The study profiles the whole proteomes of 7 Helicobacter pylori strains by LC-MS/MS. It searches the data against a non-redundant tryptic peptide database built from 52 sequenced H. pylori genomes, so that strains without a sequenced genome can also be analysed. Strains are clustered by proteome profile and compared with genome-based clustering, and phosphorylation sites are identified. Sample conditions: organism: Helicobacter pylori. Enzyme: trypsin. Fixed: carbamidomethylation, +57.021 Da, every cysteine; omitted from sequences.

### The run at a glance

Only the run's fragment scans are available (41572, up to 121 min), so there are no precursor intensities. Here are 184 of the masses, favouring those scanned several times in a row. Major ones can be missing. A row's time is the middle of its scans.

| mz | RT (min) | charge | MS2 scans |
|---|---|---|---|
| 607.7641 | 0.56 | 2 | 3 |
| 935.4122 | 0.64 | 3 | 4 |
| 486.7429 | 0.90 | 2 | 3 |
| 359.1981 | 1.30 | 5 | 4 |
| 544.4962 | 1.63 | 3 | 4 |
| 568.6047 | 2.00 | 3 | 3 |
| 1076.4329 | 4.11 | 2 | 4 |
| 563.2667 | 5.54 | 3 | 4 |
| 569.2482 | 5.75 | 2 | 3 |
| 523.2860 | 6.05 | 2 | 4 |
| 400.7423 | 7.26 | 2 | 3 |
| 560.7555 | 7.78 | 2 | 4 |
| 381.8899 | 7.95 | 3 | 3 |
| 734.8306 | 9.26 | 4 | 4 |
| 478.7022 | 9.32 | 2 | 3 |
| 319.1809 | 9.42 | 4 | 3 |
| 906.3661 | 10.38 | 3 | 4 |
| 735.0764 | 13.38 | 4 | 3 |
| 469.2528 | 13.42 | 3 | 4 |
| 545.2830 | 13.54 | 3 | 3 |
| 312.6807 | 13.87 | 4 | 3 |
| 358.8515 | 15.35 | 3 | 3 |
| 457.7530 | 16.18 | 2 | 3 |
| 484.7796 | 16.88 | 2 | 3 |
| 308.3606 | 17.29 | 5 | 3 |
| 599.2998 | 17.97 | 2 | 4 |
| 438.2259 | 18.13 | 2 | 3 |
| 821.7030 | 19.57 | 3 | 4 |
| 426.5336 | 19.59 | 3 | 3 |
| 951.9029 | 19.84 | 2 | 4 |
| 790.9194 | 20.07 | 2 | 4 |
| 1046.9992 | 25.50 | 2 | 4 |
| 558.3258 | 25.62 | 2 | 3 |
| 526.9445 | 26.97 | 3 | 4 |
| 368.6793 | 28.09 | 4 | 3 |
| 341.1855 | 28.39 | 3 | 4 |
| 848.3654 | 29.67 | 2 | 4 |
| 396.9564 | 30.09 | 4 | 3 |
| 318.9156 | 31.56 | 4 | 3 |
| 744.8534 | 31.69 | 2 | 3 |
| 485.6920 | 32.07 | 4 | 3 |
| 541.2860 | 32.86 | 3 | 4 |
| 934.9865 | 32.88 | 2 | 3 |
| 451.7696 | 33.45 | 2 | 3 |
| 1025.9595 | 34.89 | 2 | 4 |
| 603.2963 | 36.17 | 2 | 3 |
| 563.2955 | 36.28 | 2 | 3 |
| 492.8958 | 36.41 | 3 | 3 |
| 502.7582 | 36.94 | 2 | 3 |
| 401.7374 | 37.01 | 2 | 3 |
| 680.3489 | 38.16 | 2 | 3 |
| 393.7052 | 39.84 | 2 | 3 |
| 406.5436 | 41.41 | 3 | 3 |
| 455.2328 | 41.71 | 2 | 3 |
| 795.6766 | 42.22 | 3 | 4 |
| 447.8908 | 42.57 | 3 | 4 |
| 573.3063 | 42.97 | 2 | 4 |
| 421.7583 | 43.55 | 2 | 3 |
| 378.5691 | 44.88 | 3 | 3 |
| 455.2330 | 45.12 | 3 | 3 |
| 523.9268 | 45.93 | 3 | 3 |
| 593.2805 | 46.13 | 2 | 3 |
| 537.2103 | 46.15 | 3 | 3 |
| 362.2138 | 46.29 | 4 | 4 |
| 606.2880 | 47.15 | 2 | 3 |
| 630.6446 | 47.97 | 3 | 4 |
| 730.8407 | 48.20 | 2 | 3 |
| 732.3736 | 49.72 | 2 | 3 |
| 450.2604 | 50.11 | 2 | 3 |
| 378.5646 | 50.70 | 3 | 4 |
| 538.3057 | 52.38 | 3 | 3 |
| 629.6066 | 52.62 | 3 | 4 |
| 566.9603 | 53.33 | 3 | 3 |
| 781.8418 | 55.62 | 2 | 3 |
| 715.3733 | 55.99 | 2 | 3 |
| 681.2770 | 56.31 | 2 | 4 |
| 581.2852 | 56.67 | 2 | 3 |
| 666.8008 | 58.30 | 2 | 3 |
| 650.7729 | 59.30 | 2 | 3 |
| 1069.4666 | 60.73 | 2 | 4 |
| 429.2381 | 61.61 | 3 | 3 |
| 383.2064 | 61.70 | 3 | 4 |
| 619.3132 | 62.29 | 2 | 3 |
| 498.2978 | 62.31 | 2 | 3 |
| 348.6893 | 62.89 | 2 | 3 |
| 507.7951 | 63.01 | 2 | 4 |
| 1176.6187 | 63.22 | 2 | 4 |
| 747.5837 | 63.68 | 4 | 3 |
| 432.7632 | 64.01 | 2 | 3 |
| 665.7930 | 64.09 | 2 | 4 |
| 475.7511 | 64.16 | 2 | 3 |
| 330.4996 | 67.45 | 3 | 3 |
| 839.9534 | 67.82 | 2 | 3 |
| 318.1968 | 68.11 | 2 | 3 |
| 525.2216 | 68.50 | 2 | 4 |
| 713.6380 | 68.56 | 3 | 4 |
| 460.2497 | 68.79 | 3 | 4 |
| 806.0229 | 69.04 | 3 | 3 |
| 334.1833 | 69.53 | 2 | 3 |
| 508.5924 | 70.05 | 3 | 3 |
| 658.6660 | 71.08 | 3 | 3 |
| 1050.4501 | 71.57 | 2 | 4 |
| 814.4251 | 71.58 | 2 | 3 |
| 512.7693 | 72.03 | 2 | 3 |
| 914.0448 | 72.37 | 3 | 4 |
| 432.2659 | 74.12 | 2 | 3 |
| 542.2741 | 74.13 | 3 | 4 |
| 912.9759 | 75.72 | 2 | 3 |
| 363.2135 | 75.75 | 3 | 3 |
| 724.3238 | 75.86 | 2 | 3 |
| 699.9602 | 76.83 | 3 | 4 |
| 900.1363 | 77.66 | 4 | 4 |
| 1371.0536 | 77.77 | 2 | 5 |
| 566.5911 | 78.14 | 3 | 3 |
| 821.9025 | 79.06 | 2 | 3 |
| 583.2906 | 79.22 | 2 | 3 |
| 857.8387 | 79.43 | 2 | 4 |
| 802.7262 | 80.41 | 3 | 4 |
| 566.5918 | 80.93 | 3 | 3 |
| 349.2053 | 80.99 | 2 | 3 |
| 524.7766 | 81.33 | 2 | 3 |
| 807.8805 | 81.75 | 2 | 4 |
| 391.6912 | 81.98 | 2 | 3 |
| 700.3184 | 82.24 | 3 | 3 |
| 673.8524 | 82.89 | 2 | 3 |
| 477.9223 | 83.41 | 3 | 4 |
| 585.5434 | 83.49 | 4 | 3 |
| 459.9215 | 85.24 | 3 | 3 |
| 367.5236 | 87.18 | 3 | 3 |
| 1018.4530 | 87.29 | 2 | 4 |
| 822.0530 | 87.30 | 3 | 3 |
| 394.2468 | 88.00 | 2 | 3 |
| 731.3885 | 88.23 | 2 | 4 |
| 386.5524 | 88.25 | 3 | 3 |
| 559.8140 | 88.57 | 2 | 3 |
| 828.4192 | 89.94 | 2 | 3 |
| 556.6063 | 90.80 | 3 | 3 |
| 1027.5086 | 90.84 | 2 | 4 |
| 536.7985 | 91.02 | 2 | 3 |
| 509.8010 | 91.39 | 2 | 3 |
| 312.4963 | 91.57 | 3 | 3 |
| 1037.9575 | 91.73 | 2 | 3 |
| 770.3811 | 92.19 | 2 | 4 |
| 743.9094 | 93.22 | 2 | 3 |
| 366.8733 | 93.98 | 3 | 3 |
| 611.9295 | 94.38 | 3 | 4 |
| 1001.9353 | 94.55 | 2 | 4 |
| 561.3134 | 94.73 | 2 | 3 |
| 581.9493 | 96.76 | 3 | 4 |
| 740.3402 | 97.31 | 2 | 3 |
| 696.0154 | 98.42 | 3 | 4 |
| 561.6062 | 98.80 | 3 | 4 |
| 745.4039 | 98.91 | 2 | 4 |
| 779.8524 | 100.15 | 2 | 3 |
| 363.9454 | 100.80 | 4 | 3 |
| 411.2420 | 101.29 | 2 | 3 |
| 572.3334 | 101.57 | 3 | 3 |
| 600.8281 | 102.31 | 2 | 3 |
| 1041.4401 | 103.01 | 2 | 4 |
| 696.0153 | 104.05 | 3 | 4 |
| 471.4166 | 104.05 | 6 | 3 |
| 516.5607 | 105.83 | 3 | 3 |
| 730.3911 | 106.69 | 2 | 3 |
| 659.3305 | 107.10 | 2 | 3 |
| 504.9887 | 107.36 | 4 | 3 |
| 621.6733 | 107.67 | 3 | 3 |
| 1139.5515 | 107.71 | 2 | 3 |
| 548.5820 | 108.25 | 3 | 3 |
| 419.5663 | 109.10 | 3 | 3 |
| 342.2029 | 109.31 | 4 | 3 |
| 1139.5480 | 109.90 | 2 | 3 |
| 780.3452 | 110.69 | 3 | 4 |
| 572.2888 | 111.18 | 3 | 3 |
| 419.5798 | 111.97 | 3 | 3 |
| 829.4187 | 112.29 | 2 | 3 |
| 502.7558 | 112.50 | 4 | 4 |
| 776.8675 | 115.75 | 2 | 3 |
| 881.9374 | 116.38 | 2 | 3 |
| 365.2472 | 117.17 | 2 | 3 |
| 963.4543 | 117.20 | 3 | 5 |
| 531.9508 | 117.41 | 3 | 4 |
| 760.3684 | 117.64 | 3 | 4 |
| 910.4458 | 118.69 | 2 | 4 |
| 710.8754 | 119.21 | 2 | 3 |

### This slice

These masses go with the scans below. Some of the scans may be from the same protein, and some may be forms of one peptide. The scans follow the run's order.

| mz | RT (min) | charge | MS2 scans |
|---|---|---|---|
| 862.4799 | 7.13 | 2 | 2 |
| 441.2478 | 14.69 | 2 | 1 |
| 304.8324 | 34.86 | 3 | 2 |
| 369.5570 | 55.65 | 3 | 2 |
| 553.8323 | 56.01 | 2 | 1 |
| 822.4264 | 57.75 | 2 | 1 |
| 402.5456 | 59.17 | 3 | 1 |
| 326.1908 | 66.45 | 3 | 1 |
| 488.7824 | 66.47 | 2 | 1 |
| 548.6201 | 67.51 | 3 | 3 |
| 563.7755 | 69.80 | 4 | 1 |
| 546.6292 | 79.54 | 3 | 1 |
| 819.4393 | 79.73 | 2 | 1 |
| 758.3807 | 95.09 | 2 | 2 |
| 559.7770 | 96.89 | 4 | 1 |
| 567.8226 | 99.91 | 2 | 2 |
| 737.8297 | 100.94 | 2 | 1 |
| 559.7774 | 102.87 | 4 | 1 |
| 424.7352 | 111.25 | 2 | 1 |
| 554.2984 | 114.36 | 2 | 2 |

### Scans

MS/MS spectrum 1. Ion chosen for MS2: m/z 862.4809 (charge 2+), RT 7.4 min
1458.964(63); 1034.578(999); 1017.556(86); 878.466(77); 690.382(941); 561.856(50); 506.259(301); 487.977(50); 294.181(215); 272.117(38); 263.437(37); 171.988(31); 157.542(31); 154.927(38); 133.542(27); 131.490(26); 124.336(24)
Likeliest peptide: unknown

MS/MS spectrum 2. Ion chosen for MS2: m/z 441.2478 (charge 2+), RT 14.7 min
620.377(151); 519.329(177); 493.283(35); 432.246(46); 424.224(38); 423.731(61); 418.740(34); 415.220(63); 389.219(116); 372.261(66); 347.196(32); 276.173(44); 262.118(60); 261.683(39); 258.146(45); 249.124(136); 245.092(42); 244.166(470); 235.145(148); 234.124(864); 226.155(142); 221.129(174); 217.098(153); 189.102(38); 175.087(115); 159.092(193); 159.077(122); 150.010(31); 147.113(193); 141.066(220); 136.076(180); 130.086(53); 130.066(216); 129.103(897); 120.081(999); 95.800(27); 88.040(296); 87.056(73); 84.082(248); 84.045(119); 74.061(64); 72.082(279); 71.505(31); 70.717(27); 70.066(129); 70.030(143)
Likeliest peptide: NFTFKPK
Reliability: firm, 99%
Assignments: [(70.07, "Imm-P"), (74.06, "Imm-T"), (84.08, "Imm-K-17"), (87.06, "a1"), (120.08, "Imm-F"), (129.10, "y1-18"), (130.09, "y1-17"), (147.11, "y1"), (221.13, "int FT-28"), (226.16, "y2-18"), (234.12, "a2"), (244.17, "y2"), (245.09, "b2-17"), (249.12, "int FT"), (262.12, "b2"), (276.17, "int FK"), (372.26, "y3"), (432.25, "precursor-18^2"), (519.33, "y4"), (620.38, "y5")]

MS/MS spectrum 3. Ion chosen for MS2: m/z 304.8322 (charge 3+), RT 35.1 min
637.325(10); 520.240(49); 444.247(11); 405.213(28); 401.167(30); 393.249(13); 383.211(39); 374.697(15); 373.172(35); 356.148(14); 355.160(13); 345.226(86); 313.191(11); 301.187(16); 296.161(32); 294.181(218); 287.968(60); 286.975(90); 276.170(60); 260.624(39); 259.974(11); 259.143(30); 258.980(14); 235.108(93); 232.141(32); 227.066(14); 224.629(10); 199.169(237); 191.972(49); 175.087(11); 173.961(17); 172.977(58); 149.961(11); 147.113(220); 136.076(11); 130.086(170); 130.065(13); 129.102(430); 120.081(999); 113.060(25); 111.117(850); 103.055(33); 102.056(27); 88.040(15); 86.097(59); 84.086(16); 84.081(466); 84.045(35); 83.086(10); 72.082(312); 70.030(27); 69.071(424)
Likeliest peptide: FKEDVFK
Reliability: firm, 99%
Assignments: [(72.08, "Imm-V"), (84.05, "Imm-E-18"), (84.08, "Imm-K-17"), (88.04, "Imm-D"), (102.06, "Imm-E"), (120.08, "Imm-F"), (129.10, "y1-18"), (130.09, "y1-17"), (147.11, "y1"), (259.14, "b2-17"), (260.62, "b4^2"), (276.17, "b2"), (294.18, "y2"), (355.16, "int KED-18"), (373.17, "int KED"), (374.70, "y6-17^2"), (383.21, "y6^2"), (393.25, "y3"), (405.21, "b3"), (520.24, "b4"), (637.33, "y5")]

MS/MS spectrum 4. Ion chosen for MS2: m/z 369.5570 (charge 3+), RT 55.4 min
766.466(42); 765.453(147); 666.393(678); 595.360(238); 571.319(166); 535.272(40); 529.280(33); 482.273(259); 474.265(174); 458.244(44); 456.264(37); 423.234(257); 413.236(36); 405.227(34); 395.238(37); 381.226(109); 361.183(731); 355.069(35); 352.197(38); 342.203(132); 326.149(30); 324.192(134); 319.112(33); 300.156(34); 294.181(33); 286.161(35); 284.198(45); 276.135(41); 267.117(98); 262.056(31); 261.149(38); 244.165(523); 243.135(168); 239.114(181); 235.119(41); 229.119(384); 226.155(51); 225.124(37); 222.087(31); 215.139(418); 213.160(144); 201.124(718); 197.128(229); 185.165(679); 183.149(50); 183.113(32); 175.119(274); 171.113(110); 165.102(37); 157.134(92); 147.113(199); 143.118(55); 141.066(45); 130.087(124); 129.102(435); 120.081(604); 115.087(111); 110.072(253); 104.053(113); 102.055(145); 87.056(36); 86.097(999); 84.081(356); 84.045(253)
Likeliest peptide: VELVAITHPK
Reliability: firm, 99%
Assignments: [(84.05, "Imm-E-18"), (84.08, "Imm-K-17"), (86.10, "Imm-L/I"), (102.06, "Imm-E"), (110.07, "Imm-H"), (129.10, "y1-18"), (130.09, "y1-17"), (143.12, "int VA-28"), (147.11, "y1"), (171.11, "int VA"), (185.17, "int LV-28"), (197.13, "int IT-18"), (201.12, "a2"), (213.16, "int LV"), (215.14, "int IT"), (225.12, "int EL-18"), (226.16, "y2-18"), (229.12, "b2"), (235.12, "int HP"), (239.11, "int TH"), (243.14, "int EL"), (244.17, "y2"), (284.20, "int LVA"), (324.19, "b3-18"), (342.20, "b3"), (352.20, "int ITH"), (381.23, "y3"), (423.23, "int AITH"), (482.27, "y4"), (595.36, "y5"), (666.39, "y6")]
Probable second peptide in the scan: MKFQPLGER, 3+, precursor 369.20. Ions: y1 175.12, y3 361.18, y4 474.27, b4 535.27, y5 571.32

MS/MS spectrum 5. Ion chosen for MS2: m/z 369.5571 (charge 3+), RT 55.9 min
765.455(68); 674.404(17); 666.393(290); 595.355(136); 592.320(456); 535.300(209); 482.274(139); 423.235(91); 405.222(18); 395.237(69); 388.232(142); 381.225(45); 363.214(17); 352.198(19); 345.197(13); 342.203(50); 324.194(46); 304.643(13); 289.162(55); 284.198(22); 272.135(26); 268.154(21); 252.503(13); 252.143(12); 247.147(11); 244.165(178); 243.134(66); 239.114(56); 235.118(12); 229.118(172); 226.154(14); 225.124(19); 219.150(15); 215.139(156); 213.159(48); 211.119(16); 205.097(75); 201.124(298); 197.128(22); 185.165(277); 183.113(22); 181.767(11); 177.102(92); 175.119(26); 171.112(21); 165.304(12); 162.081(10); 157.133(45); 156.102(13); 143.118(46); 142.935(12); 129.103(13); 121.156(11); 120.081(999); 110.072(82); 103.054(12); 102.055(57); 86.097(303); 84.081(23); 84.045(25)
The same precursor as scan 4. Recurring here: that scan's b2, b3, y2, y3, y4, y5 and y6.
Likeliest peptide: VELVAITHPK
Reliability: firm, 99%
Assignments: [(84.05, "Imm-E-18"), (84.08, "Imm-K-17"), (86.10, "Imm-L/I"), (102.06, "Imm-E"), (110.07, "Imm-H"), (129.10, "y1-18"), (201.12, "a2"), (226.15, "y2-18"), (229.12, "b2"), (244.17, "y2"), (284.20, "int LVA"), (324.19, "b3-18"), (342.20, "b3"), (352.20, "int ITH"), (363.21, "y3-18"), (381.23, "y3"), (423.24, "int AITH"), (482.27, "y4"), (595.36, "y5"), (666.39, "y6"), (765.46, "y7")]

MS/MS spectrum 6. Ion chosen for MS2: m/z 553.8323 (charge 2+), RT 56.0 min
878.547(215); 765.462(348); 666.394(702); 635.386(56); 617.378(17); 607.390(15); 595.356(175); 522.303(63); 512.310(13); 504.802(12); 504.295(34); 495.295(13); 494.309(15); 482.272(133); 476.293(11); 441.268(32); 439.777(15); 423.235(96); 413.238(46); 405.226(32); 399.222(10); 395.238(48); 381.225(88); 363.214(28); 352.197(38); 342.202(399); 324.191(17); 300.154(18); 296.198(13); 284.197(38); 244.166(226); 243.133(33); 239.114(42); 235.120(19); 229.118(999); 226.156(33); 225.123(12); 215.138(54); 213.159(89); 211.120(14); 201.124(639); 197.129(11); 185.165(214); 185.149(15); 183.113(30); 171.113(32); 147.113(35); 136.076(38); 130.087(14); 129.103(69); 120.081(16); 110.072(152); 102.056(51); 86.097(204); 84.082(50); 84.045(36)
The same neutral mass as scan 5, in a different charge state and at about the same time. The peaks in common include scan 5's b2, b3, y2, y3, y4, y5, y6 and y7.
Likeliest peptide: VELVAITHPK
Reliability: firm, 99%
Assignments: [(84.05, "Imm-E-18"), (84.08, "Imm-K-17"), (86.10, "Imm-L/I"), (102.06, "Imm-E"), (110.07, "Imm-H"), (129.10, "y1-18"), (130.09, "y1-17"), (147.11, "y1"), (171.11, "int VA"), (185.17, "int LV-28"), (197.13, "int IT-18"), (201.12, "a2"), (211.12, "int TH-28"), (213.16, "int LV"), (215.14, "int IT"), (225.12, "int EL-18"), (226.16, "y2-18"), (229.12, "b2"), (235.12, "int HP"), (239.11, "int TH"), (243.13, "int EL"), (244.17, "y2"), (284.20, "int LVA"), (324.19, "b3-18"), (342.20, "b3"), (352.20, "int ITH"), (363.21, "y3-18"), (381.23, "y3"), (413.24, "int ELVA"), (423.24, "int AITH"), (439.78, "y8^2"), (441.27, "b4"), (482.27, "y4"), (495.30, "y9-18^2"), (504.30, "y9^2"), (512.31, "b5"), (595.36, "y5"), (666.39, "y6"), (765.46, "y7"), (878.55, "y8")]

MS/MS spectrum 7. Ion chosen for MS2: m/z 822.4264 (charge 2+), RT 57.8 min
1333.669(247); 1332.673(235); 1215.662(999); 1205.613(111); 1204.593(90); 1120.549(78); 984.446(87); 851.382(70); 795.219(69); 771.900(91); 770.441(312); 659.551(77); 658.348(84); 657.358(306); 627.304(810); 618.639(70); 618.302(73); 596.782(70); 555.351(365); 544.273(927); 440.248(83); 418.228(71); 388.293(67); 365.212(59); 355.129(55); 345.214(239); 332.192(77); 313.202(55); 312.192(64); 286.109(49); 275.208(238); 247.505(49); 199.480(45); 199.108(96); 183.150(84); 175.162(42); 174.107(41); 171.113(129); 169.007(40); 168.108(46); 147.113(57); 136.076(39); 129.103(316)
Likeliest peptide: TPLGASEEDNIEIKK
Reliability: firm, 99%
Assignments: [(129.10, "y1-18"), (147.11, "y1"), (171.11, "a2"), (199.11, "b2"), (275.21, "y2"), (312.19, "b3"), (388.29, "y3"), (440.25, "b5"), (771.90, "y14^2"), (1204.59, "y10"), (1332.67, "y12"), (1333.67, "y12 iso1")]

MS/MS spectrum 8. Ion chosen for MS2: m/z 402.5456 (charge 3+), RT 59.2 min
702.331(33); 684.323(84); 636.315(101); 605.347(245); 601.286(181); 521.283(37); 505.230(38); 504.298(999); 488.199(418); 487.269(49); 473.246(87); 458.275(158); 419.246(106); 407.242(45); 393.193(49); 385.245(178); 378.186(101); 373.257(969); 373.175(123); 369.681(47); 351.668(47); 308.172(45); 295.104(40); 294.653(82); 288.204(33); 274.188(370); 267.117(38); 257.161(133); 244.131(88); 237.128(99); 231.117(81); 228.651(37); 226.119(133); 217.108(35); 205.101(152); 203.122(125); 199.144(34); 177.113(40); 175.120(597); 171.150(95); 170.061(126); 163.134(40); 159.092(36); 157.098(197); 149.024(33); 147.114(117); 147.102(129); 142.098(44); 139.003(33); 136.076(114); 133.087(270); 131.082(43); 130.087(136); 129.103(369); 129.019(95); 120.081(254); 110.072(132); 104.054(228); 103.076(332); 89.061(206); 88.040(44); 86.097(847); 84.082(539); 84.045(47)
Likeliest peptide: DKEDITMVVR
Reliability: firm, 98%
Assignments: [(84.05, "Imm-E-18"), (84.08, "Imm-K-17"), (86.10, "Imm-L/I"), (88.04, "a1"), (104.05, "Imm-M"), (171.15, "int VV-28"), (175.12, "y1"), (199.14, "int VV"), (203.12, "int MV-28"), (226.12, "b2-18"), (231.12, "int MV"), (244.13, "b2"), (257.16, "y2-17"), (274.19, "y2"), (351.67, "b6^2"), (373.18, "b3"), (373.26, "y3"), (473.25, "y8-17^2"), (487.27, "y4-17"), (488.20, "b4"), (504.30, "y4"), (601.29, "b5"), (605.35, "y5"), (684.32, "b6-18"), (702.33, "b6")]

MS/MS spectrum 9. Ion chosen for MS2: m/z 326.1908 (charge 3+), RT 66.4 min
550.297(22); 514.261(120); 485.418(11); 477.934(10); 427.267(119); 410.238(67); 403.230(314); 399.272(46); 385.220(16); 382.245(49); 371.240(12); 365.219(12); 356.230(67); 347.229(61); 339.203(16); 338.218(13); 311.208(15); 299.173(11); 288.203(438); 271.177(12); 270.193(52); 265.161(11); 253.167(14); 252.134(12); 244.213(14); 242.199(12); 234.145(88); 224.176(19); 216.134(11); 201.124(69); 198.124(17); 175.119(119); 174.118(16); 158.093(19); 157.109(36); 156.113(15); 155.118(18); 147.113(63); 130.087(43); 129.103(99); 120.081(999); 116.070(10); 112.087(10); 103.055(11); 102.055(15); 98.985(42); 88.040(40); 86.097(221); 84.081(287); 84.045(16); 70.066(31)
Likeliest peptide: KLNAFDLR
Reliability: tentative, 50%
Competing matches: KINAFDLR [tentative, 50%]
These differ only by I and L, which have the same mass.
Assignments, assuming the first: [(84.08, "Imm-K-17"), (86.10, "Imm-L/I"), (88.04, "Imm-D"), (112.09, "Imm-R-17"), (120.08, "Imm-F"), (157.11, "y1-18"), (158.09, "y1-17"), (175.12, "y1"), (224.18, "b2-18"), (270.19, "y2-18"), (271.18, "y2-17"), (288.20, "y2"), (299.17, "int LNA"), (338.22, "b3-18"), (339.20, "b3-17"), (356.23, "b3"), (385.22, "y3-18"), (399.27, "a4"), (403.23, "y3"), (410.24, "b4-17"), (427.27, "b4"), (550.30, "y4")]

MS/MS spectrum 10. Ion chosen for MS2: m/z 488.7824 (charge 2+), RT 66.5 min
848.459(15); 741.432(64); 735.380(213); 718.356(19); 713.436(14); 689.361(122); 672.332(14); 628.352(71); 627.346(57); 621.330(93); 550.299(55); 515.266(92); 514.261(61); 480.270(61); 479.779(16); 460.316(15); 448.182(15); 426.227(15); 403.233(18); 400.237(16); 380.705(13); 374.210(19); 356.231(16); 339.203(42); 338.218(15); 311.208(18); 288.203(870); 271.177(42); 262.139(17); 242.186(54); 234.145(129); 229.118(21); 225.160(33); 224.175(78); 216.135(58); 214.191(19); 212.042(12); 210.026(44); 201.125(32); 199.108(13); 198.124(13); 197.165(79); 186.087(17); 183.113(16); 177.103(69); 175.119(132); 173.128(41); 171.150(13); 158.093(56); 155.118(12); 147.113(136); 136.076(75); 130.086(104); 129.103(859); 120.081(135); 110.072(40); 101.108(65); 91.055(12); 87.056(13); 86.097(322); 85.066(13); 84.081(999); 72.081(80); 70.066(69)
Likeliest peptide: KLNAFDLR
Reliability: tentative, 50%
Competing matches: KINAFDLR [tentative, 50%]
These differ only by I and L, which have the same mass.
Assignments, assuming the first: [(84.08, "Imm-K-17"), (86.10, "Imm-L/I"), (87.06, "Imm-N"), (101.11, "a1"), (120.08, "Imm-F"), (158.09, "y1-17"), (175.12, "y1"), (186.09, "int NA"), (201.13, "int DL-28"), (214.19, "a2"), (224.18, "b2-18"), (225.16, "b2-17"), (229.12, "int DL"), (242.19, "b2"), (271.18, "y2-17"), (288.20, "y2"), (338.22, "b3-18"), (339.20, "b3-17"), (356.23, "b3"), (403.23, "y3"), (448.18, "int NAFD"), (479.78, "precursor-18^2"), (480.27, "precursor-17^2"), (550.30, "y4"), (621.33, "y5"), (672.33, "b6-17"), (689.36, "b6"), (718.36, "y6-17"), (735.38, "y6"), (848.46, "y7")]

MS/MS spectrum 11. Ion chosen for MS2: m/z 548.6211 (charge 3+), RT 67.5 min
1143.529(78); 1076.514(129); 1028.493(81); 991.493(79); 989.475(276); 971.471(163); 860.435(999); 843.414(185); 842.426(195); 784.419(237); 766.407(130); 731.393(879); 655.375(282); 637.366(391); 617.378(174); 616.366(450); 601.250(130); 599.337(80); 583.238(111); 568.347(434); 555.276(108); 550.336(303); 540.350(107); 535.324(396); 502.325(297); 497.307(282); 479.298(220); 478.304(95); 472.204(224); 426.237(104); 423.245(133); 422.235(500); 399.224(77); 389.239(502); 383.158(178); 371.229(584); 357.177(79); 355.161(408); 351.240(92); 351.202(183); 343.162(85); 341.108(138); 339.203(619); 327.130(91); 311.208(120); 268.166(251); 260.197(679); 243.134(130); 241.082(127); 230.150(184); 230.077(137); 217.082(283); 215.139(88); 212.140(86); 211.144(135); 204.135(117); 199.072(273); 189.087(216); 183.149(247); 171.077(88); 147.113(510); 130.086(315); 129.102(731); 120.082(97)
Likeliest peptide: KTPLGASEEDNIEIK
Reliability: firm, 99%
Assignments: [(129.10, "y1-18"), (130.09, "y1-17"), (147.11, "y1"), (183.15, "int PL-28"), (189.09, "int SE-28"), (199.07, "int SE-18"), (211.14, "int PL"), (212.14, "b2-18"), (215.14, "int IE-28"), (217.08, "int SE"), (230.08, "int DN"), (230.15, "b2"), (243.13, "int IE"), (260.20, "y2"), (268.17, "int PLG"), (339.20, "int PLGA"), (343.16, "int DNI"), (357.18, "int NIE"), (371.23, "y3-18"), (389.24, "y3"), (426.24, "int PLGAS"), (472.20, "int EDNI"), (479.30, "b5-18"), (497.31, "b5"), (502.33, "y4"), (540.35, "a6"), (550.34, "b6-18"), (555.28, "int PLGASE"), (568.35, "b6"), (599.34, "y5-17"), (616.37, "y5"), (637.37, "b7-18"), (655.38, "b7"), (731.39, "y6"), (766.41, "b8-18"), (784.42, "b8"), (842.43, "y7-18"), (843.41, "y7-17"), (860.44, "y7"), (971.47, "y8-18"), (989.48, "y8"), (1028.49, "b10"), (1076.51, "y9")]

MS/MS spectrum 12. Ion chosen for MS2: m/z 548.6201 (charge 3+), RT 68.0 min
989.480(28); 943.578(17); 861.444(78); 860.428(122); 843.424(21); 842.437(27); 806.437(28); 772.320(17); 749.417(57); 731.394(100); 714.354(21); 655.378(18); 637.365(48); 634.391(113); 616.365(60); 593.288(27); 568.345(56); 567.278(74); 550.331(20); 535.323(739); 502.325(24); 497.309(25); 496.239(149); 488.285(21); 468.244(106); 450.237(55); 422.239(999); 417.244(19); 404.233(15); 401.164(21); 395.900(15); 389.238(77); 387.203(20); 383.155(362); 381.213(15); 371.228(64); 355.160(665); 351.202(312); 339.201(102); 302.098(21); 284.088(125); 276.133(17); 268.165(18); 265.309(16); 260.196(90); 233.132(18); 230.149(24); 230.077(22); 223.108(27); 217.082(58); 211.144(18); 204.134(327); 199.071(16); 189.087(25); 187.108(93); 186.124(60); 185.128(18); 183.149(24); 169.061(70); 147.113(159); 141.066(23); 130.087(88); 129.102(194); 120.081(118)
Same precursor as scan 11. The peaks in common include scan 11's y1, y2, y3, y4, y5, y6, y7 and y8.
Likeliest peptide: KTPLGASEEDNIEIK
Reliability: firm, 99%
Assignments: [(129.10, "y1-18"), (130.09, "y1-17"), (147.11, "y1"), (230.15, "b2"), (260.20, "y2"), (371.23, "y3-18"), (389.24, "y3"), (497.31, "b5"), (502.33, "y4"), (550.33, "b6-18"), (568.35, "b6"), (616.37, "y5"), (637.37, "b7-18"), (655.38, "b7"), (731.39, "y6"), (860.43, "y7"), (989.48, "y8")]

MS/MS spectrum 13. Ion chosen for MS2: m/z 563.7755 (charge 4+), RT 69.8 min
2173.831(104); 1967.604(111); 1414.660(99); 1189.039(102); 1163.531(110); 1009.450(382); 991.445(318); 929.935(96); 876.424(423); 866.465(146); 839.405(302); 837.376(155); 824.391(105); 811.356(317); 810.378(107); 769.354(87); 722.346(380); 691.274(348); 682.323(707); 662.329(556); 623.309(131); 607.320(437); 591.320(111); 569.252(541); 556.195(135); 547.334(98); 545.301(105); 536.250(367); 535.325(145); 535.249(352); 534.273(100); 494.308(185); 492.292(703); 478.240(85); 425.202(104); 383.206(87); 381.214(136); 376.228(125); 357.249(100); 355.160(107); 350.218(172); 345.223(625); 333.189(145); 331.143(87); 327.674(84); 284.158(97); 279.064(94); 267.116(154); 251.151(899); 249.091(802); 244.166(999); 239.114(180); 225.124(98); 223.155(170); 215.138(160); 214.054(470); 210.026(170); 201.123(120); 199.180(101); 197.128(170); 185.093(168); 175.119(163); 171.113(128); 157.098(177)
Likeliest peptide: TM[+15.9949]VALM[+15.9949]ENHQQADGSIHIPK
Reliability: good, 90%
Assignments: [(185.09, "b2-64"), (244.17, "y2"), (249.09, "b2"), (251.15, "y7^3"), (284.16, "b3-64"), (357.25, "y3"), (376.23, "y7^2"), (494.31, "y4"), (866.47, "y8")]

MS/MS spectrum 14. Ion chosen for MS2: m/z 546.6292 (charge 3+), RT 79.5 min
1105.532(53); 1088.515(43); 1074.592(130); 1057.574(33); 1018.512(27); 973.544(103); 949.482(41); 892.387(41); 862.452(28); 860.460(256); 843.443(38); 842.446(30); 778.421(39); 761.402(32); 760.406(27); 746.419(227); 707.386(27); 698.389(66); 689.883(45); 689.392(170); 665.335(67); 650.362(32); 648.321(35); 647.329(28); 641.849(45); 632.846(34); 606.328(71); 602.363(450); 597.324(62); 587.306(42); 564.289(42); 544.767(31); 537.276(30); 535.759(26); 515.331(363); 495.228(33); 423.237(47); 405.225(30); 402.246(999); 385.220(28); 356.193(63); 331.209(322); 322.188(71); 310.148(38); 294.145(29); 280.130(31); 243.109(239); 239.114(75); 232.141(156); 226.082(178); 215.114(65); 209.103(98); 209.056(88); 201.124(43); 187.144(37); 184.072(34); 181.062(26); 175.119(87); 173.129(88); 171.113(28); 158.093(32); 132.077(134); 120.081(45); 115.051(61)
Likeliest peptide: NQLAHTLNGSSLAVGR
Reliability: firm, 99%
Assignments: [(158.09, "y1-17"), (171.11, "int AV"), (173.13, "int SL-28"), (175.12, "y1"), (201.12, "int SL"), (209.10, "int AH"), (215.11, "a2"), (226.08, "b2-17"), (232.14, "y2"), (239.11, "int HT"), (243.11, "b2"), (322.19, "int LAH"), (331.21, "y3"), (356.19, "b3"), (385.22, "y4-17"), (402.25, "y4"), (423.24, "int LAHT"), (515.33, "y5"), (564.29, "b5"), (597.32, "y12-18^2"), (602.36, "y6"), (606.33, "y12^2"), (632.85, "y13-18^2"), (641.85, "y13^2"), (647.33, "b6-18"), (665.34, "b6"), (689.39, "y7"), (689.88, "y14-17^2"), (698.39, "y14^2"), (746.42, "y8"), (760.41, "b7-18"), (761.40, "b7-17"), (778.42, "b7"), (842.45, "y9-18"), (860.46, "y9"), (949.48, "b9"), (973.54, "y10"), (1018.51, "b10-18"), (1057.57, "y11-17"), (1074.59, "y11"), (1105.53, "b11-18")]

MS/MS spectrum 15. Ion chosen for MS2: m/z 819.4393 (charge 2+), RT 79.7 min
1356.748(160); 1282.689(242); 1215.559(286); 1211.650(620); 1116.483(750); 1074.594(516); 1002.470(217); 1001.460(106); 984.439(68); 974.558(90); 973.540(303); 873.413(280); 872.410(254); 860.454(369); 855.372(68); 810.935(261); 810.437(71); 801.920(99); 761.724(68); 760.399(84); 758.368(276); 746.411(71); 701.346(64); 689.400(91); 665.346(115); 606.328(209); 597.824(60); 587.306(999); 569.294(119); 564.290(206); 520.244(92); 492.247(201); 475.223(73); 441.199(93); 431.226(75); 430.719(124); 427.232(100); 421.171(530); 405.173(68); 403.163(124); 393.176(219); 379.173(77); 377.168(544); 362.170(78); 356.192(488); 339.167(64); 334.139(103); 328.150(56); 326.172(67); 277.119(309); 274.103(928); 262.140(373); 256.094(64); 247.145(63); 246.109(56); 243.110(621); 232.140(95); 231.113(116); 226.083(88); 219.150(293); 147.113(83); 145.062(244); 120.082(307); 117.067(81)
The same neutral mass as scan 14, in a different charge state and at about the same time. The peaks in common include scan 14's b6, y2, y7, y8, y9, y10, y11 and y12^2.
Likeliest peptide: NQLAHTLNGSSLAVGR
Reliability: firm, 99%
Assignments: [(226.08, "b2-17"), (232.14, "y2"), (243.11, "b2"), (339.17, "b3-17"), (356.19, "b3"), (427.23, "b4"), (564.29, "b5"), (597.82, "y12-17^2"), (606.33, "y12^2"), (665.35, "b6"), (689.40, "y7"), (746.41, "y8"), (760.40, "b7-18"), (810.44, "precursor-18^2"), (810.94, "precursor-17^2"), (860.45, "y9"), (973.54, "y10"), (1074.59, "y11"), (1211.65, "y12"), (1282.69, "y13")]
Probable second peptide in the scan: SGEFVDENGNPIDDK, 2+, precursor 818.36. Ions: b2 145.06, y1 147.11, y2 262.14, b3 274.10, y3 377.17, b4 421.17, b5 520.24, y5 587.31, y6 701.35, y7 758.37, y8 872.41, y9 1001.46, y10 1116.48

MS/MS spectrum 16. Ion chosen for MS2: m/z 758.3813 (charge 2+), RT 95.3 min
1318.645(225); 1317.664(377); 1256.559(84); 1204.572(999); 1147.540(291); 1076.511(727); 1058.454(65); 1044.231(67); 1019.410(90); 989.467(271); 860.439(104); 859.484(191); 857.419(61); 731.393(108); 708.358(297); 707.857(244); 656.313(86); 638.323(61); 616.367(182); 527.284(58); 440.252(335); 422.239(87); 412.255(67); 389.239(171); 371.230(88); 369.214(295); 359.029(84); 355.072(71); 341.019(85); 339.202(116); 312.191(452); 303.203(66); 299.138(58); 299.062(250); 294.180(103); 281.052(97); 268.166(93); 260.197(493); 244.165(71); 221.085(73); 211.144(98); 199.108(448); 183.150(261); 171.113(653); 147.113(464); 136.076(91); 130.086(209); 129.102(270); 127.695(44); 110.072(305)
Against scan 7, the neutral mass is about 128.09 Da lighter. Shared peaks include that scan's b2, b3, b5 and y1. Moved by the same mass, divided by the ion's charge: that scan's y3 to 260.20 (y2 here), y10 to 1076.51 (y9 here), y12 to 1204.57 (y11 here), y14^2 to 707.86 (y13^2 here).
Likeliest peptide: TPLGASEEDNIEIK
Reliability: firm, 99%
Assignments: [(129.10, "y1-18"), (130.09, "y1-17"), (147.11, "y1"), (171.11, "a2"), (183.15, "int PL-28"), (199.11, "b2"), (211.14, "int PL"), (260.20, "y2"), (268.17, "int PLG"), (294.18, "b3-18"), (312.19, "b3"), (339.20, "int PLGA"), (369.21, "b4"), (371.23, "y3-18"), (389.24, "y3"), (412.26, "a5"), (422.24, "b5-18"), (440.25, "b5"), (527.28, "b6"), (616.37, "y5"), (638.32, "b7-18"), (707.86, "y13^2"), (708.36, "y13^2 iso1"), (731.39, "y6"), (860.44, "y7"), (989.47, "y8"), (1076.51, "y9"), (1147.54, "y10"), (1204.57, "y11"), (1256.56, "b12"), (1317.66, "y12")]

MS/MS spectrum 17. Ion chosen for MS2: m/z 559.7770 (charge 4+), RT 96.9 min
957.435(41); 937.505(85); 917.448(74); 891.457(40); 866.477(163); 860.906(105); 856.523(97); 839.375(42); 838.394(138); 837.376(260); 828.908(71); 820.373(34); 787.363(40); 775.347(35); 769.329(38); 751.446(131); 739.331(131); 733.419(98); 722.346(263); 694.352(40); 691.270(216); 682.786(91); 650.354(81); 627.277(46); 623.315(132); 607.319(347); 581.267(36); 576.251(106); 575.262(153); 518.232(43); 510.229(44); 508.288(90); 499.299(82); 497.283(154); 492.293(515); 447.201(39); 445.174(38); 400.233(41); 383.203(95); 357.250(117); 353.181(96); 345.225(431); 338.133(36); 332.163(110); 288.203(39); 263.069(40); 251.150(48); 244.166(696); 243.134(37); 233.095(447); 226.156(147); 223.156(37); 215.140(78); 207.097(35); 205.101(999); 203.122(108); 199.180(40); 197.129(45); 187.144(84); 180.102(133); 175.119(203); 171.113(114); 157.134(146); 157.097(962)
Compared with scan 13, this peptide measures about 15.99 Da lighter. Recurring here: that scan's y2, y3, y7^3 and y8. Shifted by that mass: that scan's b2 to 233.10.
Likeliest peptide: TMVALM[+15.9949]ENHQQADGSIHIPK
Reliability: good, 90%
Assignments: [(205.10, "a2"), (226.16, "y2-18"), (233.10, "b2"), (244.17, "y2"), (251.15, "y7^3"), (332.16, "b3"), (357.25, "y3"), (627.28, "b17^3"), (751.45, "y7"), (828.91, "y15-64^2"), (860.91, "y15^2"), (866.48, "y8"), (917.45, "y16^2"), (937.51, "y9")]
Probable second peptide in the scan: KGNM[+15.9949]EDM[+15.9949]DDDFGLR, 3+, precursor 558.90. Ions: y1 175.12, y2 288.20, y3 345.23, b4 447.20, y4 492.29, y5 607.32, b6 691.27, y6 722.35, y7 837.38

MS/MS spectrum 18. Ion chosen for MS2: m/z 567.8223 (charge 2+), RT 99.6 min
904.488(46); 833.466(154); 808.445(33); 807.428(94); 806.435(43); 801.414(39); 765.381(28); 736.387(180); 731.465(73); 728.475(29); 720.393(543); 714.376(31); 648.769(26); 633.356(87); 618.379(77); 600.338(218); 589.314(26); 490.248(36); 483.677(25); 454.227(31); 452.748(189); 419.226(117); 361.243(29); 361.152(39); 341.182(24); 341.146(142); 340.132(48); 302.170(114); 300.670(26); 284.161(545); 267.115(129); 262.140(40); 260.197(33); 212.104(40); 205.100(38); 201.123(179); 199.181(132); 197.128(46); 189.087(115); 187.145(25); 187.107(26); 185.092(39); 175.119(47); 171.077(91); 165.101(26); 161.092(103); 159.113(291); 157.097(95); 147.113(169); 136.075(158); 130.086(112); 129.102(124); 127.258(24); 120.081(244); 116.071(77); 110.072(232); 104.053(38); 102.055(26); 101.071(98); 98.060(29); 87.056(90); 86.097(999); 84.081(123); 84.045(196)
Likeliest peptide: STLISTISNAK
Reliability: good, 90%
Competing matches: TSIIGSTNLTK [speculative, 10%]
The fragments do not clearly separate these candidates.
Assignments, assuming the first: [(84.08, "Imm-K-17"), (86.10, "Imm-L/I"), (87.06, "Imm-N"), (129.10, "y1-18"), (130.09, "y1-17"), (147.11, "y1"), (161.09, "a2"), (171.08, "b2-18"), (189.09, "b2"), (201.12, "y2-17"), (284.16, "b3-18"), (302.17, "b3"), (419.23, "y4"), (633.36, "y6"), (720.39, "y7"), (833.47, "y8")]

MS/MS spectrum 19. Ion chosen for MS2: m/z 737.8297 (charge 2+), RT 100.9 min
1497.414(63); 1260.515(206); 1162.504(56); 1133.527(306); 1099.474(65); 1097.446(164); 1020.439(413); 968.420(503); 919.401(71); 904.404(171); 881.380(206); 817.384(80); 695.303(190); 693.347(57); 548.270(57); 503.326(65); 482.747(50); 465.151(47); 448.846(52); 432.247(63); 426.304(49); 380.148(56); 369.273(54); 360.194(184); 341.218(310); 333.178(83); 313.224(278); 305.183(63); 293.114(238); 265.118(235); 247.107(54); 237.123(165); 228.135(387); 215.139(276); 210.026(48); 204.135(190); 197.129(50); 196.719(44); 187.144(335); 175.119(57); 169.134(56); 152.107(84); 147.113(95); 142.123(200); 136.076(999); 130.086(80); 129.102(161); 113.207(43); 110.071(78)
Likeliest peptide: LTYESWM[+15.9949]DQTGK
Reliability: firm, 99%
Assignments: [(129.10, "y1-18"), (130.09, "y1-17"), (136.08, "Imm-Y"), (147.11, "y1"), (187.14, "a2"), (197.13, "b2-18"), (204.14, "y2"), (215.14, "b2"), (237.12, "int TY-28"), (247.11, "int TY-18"), (265.12, "int TY"), (293.11, "int YE"), (305.18, "y3"), (360.19, "b3-18"), (380.15, "int YES"), (548.27, "y5"), (695.30, "y6"), (817.38, "y7-64"), (881.38, "y7"), (968.42, "y8"), (1097.45, "y9"), (1260.52, "y10")]

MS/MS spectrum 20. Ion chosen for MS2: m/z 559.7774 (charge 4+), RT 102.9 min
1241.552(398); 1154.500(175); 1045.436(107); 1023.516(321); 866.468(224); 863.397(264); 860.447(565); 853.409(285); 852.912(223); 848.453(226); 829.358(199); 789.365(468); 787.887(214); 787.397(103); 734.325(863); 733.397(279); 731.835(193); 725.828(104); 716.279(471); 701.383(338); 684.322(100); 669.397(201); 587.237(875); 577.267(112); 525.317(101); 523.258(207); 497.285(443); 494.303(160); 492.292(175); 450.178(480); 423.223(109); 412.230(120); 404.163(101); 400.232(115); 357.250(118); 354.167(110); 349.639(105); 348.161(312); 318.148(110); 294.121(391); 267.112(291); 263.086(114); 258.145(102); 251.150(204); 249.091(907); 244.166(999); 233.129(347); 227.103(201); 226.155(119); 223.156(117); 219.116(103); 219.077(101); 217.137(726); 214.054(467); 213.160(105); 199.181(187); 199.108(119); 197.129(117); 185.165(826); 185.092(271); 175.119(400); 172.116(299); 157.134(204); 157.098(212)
The same precursor as scan 17, but 6 min later. A modification may sit on another residue here, which would move the fragments between the two sites. Recurring here: scan 17's y2, y3, y7^3 and y8.
Likeliest peptide: TM[+15.9949]VALMENHQQADGSIHIPK
Reliability: good, 90%
Assignments: [(185.09, "b2-64"), (226.16, "y2-18"), (244.17, "y2"), (249.09, "b2"), (251.15, "y7^3"), (258.15, "int GSI"), (318.15, "int M[+15.9949]VA"), (348.16, "b3"), (357.25, "y3"), (494.30, "y4"), (577.27, "b10-18^2"), (734.33, "b13-18^2"), (787.40, "y14^2"), (848.45, "y8-18"), (852.91, "y15^2"), (853.41, "y15^2 iso1"), (863.40, "b16-17^2"), (866.47, "y8"), (1154.50, "b10-17")]

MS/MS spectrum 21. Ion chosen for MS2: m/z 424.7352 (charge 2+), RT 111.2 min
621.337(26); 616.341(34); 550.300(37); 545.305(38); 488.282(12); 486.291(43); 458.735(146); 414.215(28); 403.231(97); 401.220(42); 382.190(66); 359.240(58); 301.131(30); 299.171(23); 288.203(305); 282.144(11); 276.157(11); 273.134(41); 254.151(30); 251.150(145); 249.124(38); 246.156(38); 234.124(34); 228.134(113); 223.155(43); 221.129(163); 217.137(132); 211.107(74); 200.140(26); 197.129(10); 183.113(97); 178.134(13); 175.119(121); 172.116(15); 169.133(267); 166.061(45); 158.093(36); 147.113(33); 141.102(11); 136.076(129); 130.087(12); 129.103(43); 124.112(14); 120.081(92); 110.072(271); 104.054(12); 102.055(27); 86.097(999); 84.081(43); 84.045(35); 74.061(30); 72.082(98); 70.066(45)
Likeliest peptide: LNAFDLR
Reliability: tentative, 50%
Competing matches: INAFDLR [tentative, 50%]
These differ only by I and L, which have the same mass.
Assignments, assuming the first: [(86.10, "Imm-L/I"), (120.08, "Imm-F"), (158.09, "y1-17"), (175.12, "y1"), (200.14, "a2"), (211.11, "b2-17"), (228.13, "b2"), (282.14, "b3-17"), (288.20, "y2"), (299.17, "b3"), (403.23, "y3"), (550.30, "y4"), (621.34, "y5")]
Probable second peptide in the scan: LMLHYAGELAR, 3+, precursor 425.23. Ions: y2 246.16, y3 359.24, y4 488.28, y5 545.31, y6 616.34

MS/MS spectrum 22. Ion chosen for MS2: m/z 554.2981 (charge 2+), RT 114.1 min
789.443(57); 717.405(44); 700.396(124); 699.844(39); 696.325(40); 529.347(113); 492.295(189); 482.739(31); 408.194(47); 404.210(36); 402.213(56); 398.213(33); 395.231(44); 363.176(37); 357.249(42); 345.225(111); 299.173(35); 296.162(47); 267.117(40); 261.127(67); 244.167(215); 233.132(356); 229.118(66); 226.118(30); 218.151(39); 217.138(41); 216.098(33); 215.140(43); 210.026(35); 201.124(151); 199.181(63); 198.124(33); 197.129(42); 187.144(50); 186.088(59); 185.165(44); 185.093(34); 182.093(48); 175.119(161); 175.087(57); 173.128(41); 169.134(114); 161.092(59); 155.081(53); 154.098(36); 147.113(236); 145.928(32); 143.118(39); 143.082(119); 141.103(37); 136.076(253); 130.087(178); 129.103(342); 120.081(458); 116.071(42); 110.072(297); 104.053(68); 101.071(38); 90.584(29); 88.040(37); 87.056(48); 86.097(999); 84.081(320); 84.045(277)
Likeliest peptide: M[+15.9949]LFGTGQLPK
Reliability: firm, 98%
Assignments: [(84.05, "Imm-Q-17"), (84.08, "Imm-K-17"), (86.10, "Imm-L/I"), (101.07, "Imm-Q"), (104.05, "Imm-M"), (120.08, "Imm-F"), (129.10, "y1-18"), (130.09, "y1-17"), (147.11, "y1"), (197.13, "b2-64"), (216.10, "int GTG"), (233.13, "a2"), (244.17, "y2"), (261.13, "b2"), (299.17, "int GQL"), (357.25, "y3"), (408.19, "b3"), (700.40, "y7")]

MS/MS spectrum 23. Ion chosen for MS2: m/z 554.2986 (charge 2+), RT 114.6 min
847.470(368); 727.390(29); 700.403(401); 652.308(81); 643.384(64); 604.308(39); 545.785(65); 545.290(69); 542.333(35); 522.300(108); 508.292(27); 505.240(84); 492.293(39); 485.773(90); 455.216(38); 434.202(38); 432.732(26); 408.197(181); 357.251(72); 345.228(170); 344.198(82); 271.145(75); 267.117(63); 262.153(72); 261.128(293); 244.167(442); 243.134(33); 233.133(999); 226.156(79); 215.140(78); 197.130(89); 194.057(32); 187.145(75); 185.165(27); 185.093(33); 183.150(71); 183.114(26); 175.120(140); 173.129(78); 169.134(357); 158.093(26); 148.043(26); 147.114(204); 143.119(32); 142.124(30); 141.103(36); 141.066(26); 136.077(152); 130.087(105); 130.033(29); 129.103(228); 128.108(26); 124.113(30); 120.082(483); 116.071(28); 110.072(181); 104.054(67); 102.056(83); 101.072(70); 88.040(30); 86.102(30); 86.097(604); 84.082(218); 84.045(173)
The same precursor as scan 22. Shared peaks include that scan's b2, b3, y1, y2, y3 and y7.
Likeliest peptide: M[+15.9949]LFGTGQLPK
Reliability: firm, 99%
Assignments: [(84.05, "Imm-Q-17"), (84.08, "Imm-K-17"), (86.10, "Imm-L/I"), (101.07, "Imm-Q"), (104.05, "Imm-M"), (120.08, "Imm-F"), (129.10, "y1-18"), (130.09, "y1-17"), (147.11, "y1"), (197.13, "b2-64"), (226.16, "y2-18"), (233.13, "a2"), (244.17, "y2"), (261.13, "b2"), (344.20, "b3-64"), (357.25, "y3"), (408.20, "b3"), (522.30, "precursor-64^2"), (542.33, "y5"), (545.29, "precursor-18^2"), (545.79, "precursor-17^2"), (643.38, "y6"), (700.40, "y7"), (847.47, "y8")]

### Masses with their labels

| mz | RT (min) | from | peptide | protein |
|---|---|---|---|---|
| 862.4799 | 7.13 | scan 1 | no label | - |
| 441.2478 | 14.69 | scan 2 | NFTFKPK | serS |
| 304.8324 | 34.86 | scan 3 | FKEDVFK | serS |
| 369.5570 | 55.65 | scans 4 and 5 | VELVAITHPK | serS |
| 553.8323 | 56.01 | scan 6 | VELVAITHPK | serS |
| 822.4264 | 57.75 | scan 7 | TPLGASEEDNIEIKK | serS |
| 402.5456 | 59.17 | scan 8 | DKEDITMVVR | HAAAP family serine/threonine permease (A0AAC8SAV1) |
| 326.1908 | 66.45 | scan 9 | KLNAFDLR (I or L uncertain) | HAAAP family serine/threonine permease (A0AAC8SAV1) |
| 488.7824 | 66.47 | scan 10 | KLNAFDLR (I or L uncertain) | HAAAP family serine/threonine permease (A0AAC8SAV1) |
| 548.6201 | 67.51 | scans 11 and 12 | KTPLGASEEDNIEIK | serS |
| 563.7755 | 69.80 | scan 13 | TM[+15.9949]VALM[+15.9949]ENHQQADGSIHIPK | serS |
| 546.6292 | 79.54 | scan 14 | NQLAHTLNGSSLAVGR | serS |
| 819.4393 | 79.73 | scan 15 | NQLAHTLNGSSLAVGR | serS |
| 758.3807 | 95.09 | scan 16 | TPLGASEEDNIEIK | serS |
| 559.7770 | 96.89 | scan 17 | TMVALM[+15.9949]ENHQQADGSIHIPK | serS |
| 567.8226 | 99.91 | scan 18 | STLISTISNAK | - |
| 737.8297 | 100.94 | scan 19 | LTYESWM[+15.9949]DQTGK | ssb |
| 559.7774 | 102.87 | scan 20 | TM[+15.9949]VALMENHQQADGSIHIPK | serS |
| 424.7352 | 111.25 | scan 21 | LNAFDLR (I or L uncertain) | HAAAP family serine/threonine permease (A0AAC8SAV1) |
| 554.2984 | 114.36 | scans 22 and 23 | M[+15.9949]LFGTGQLPK | serS |

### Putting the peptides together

- Scans 2, 3, 4, 5, 6, 7, 11, 12, 13, 14, 15, 16, 17, 20, 22 and 23: 9 peptides of Serine--tRNA ligase (serS, A0ABD7CET9). These scans cover residues 112-127, 133-139, 204-220, 284-293 and 374-409 of its 415 residues.
- Scans 8, 9, 10 and 21: 3 peptides of HAAAP family serine/threonine permease (C2842_00715, A0AAC8SAV1). These scans cover residues 13-20 and 75-84 of its 413 residues.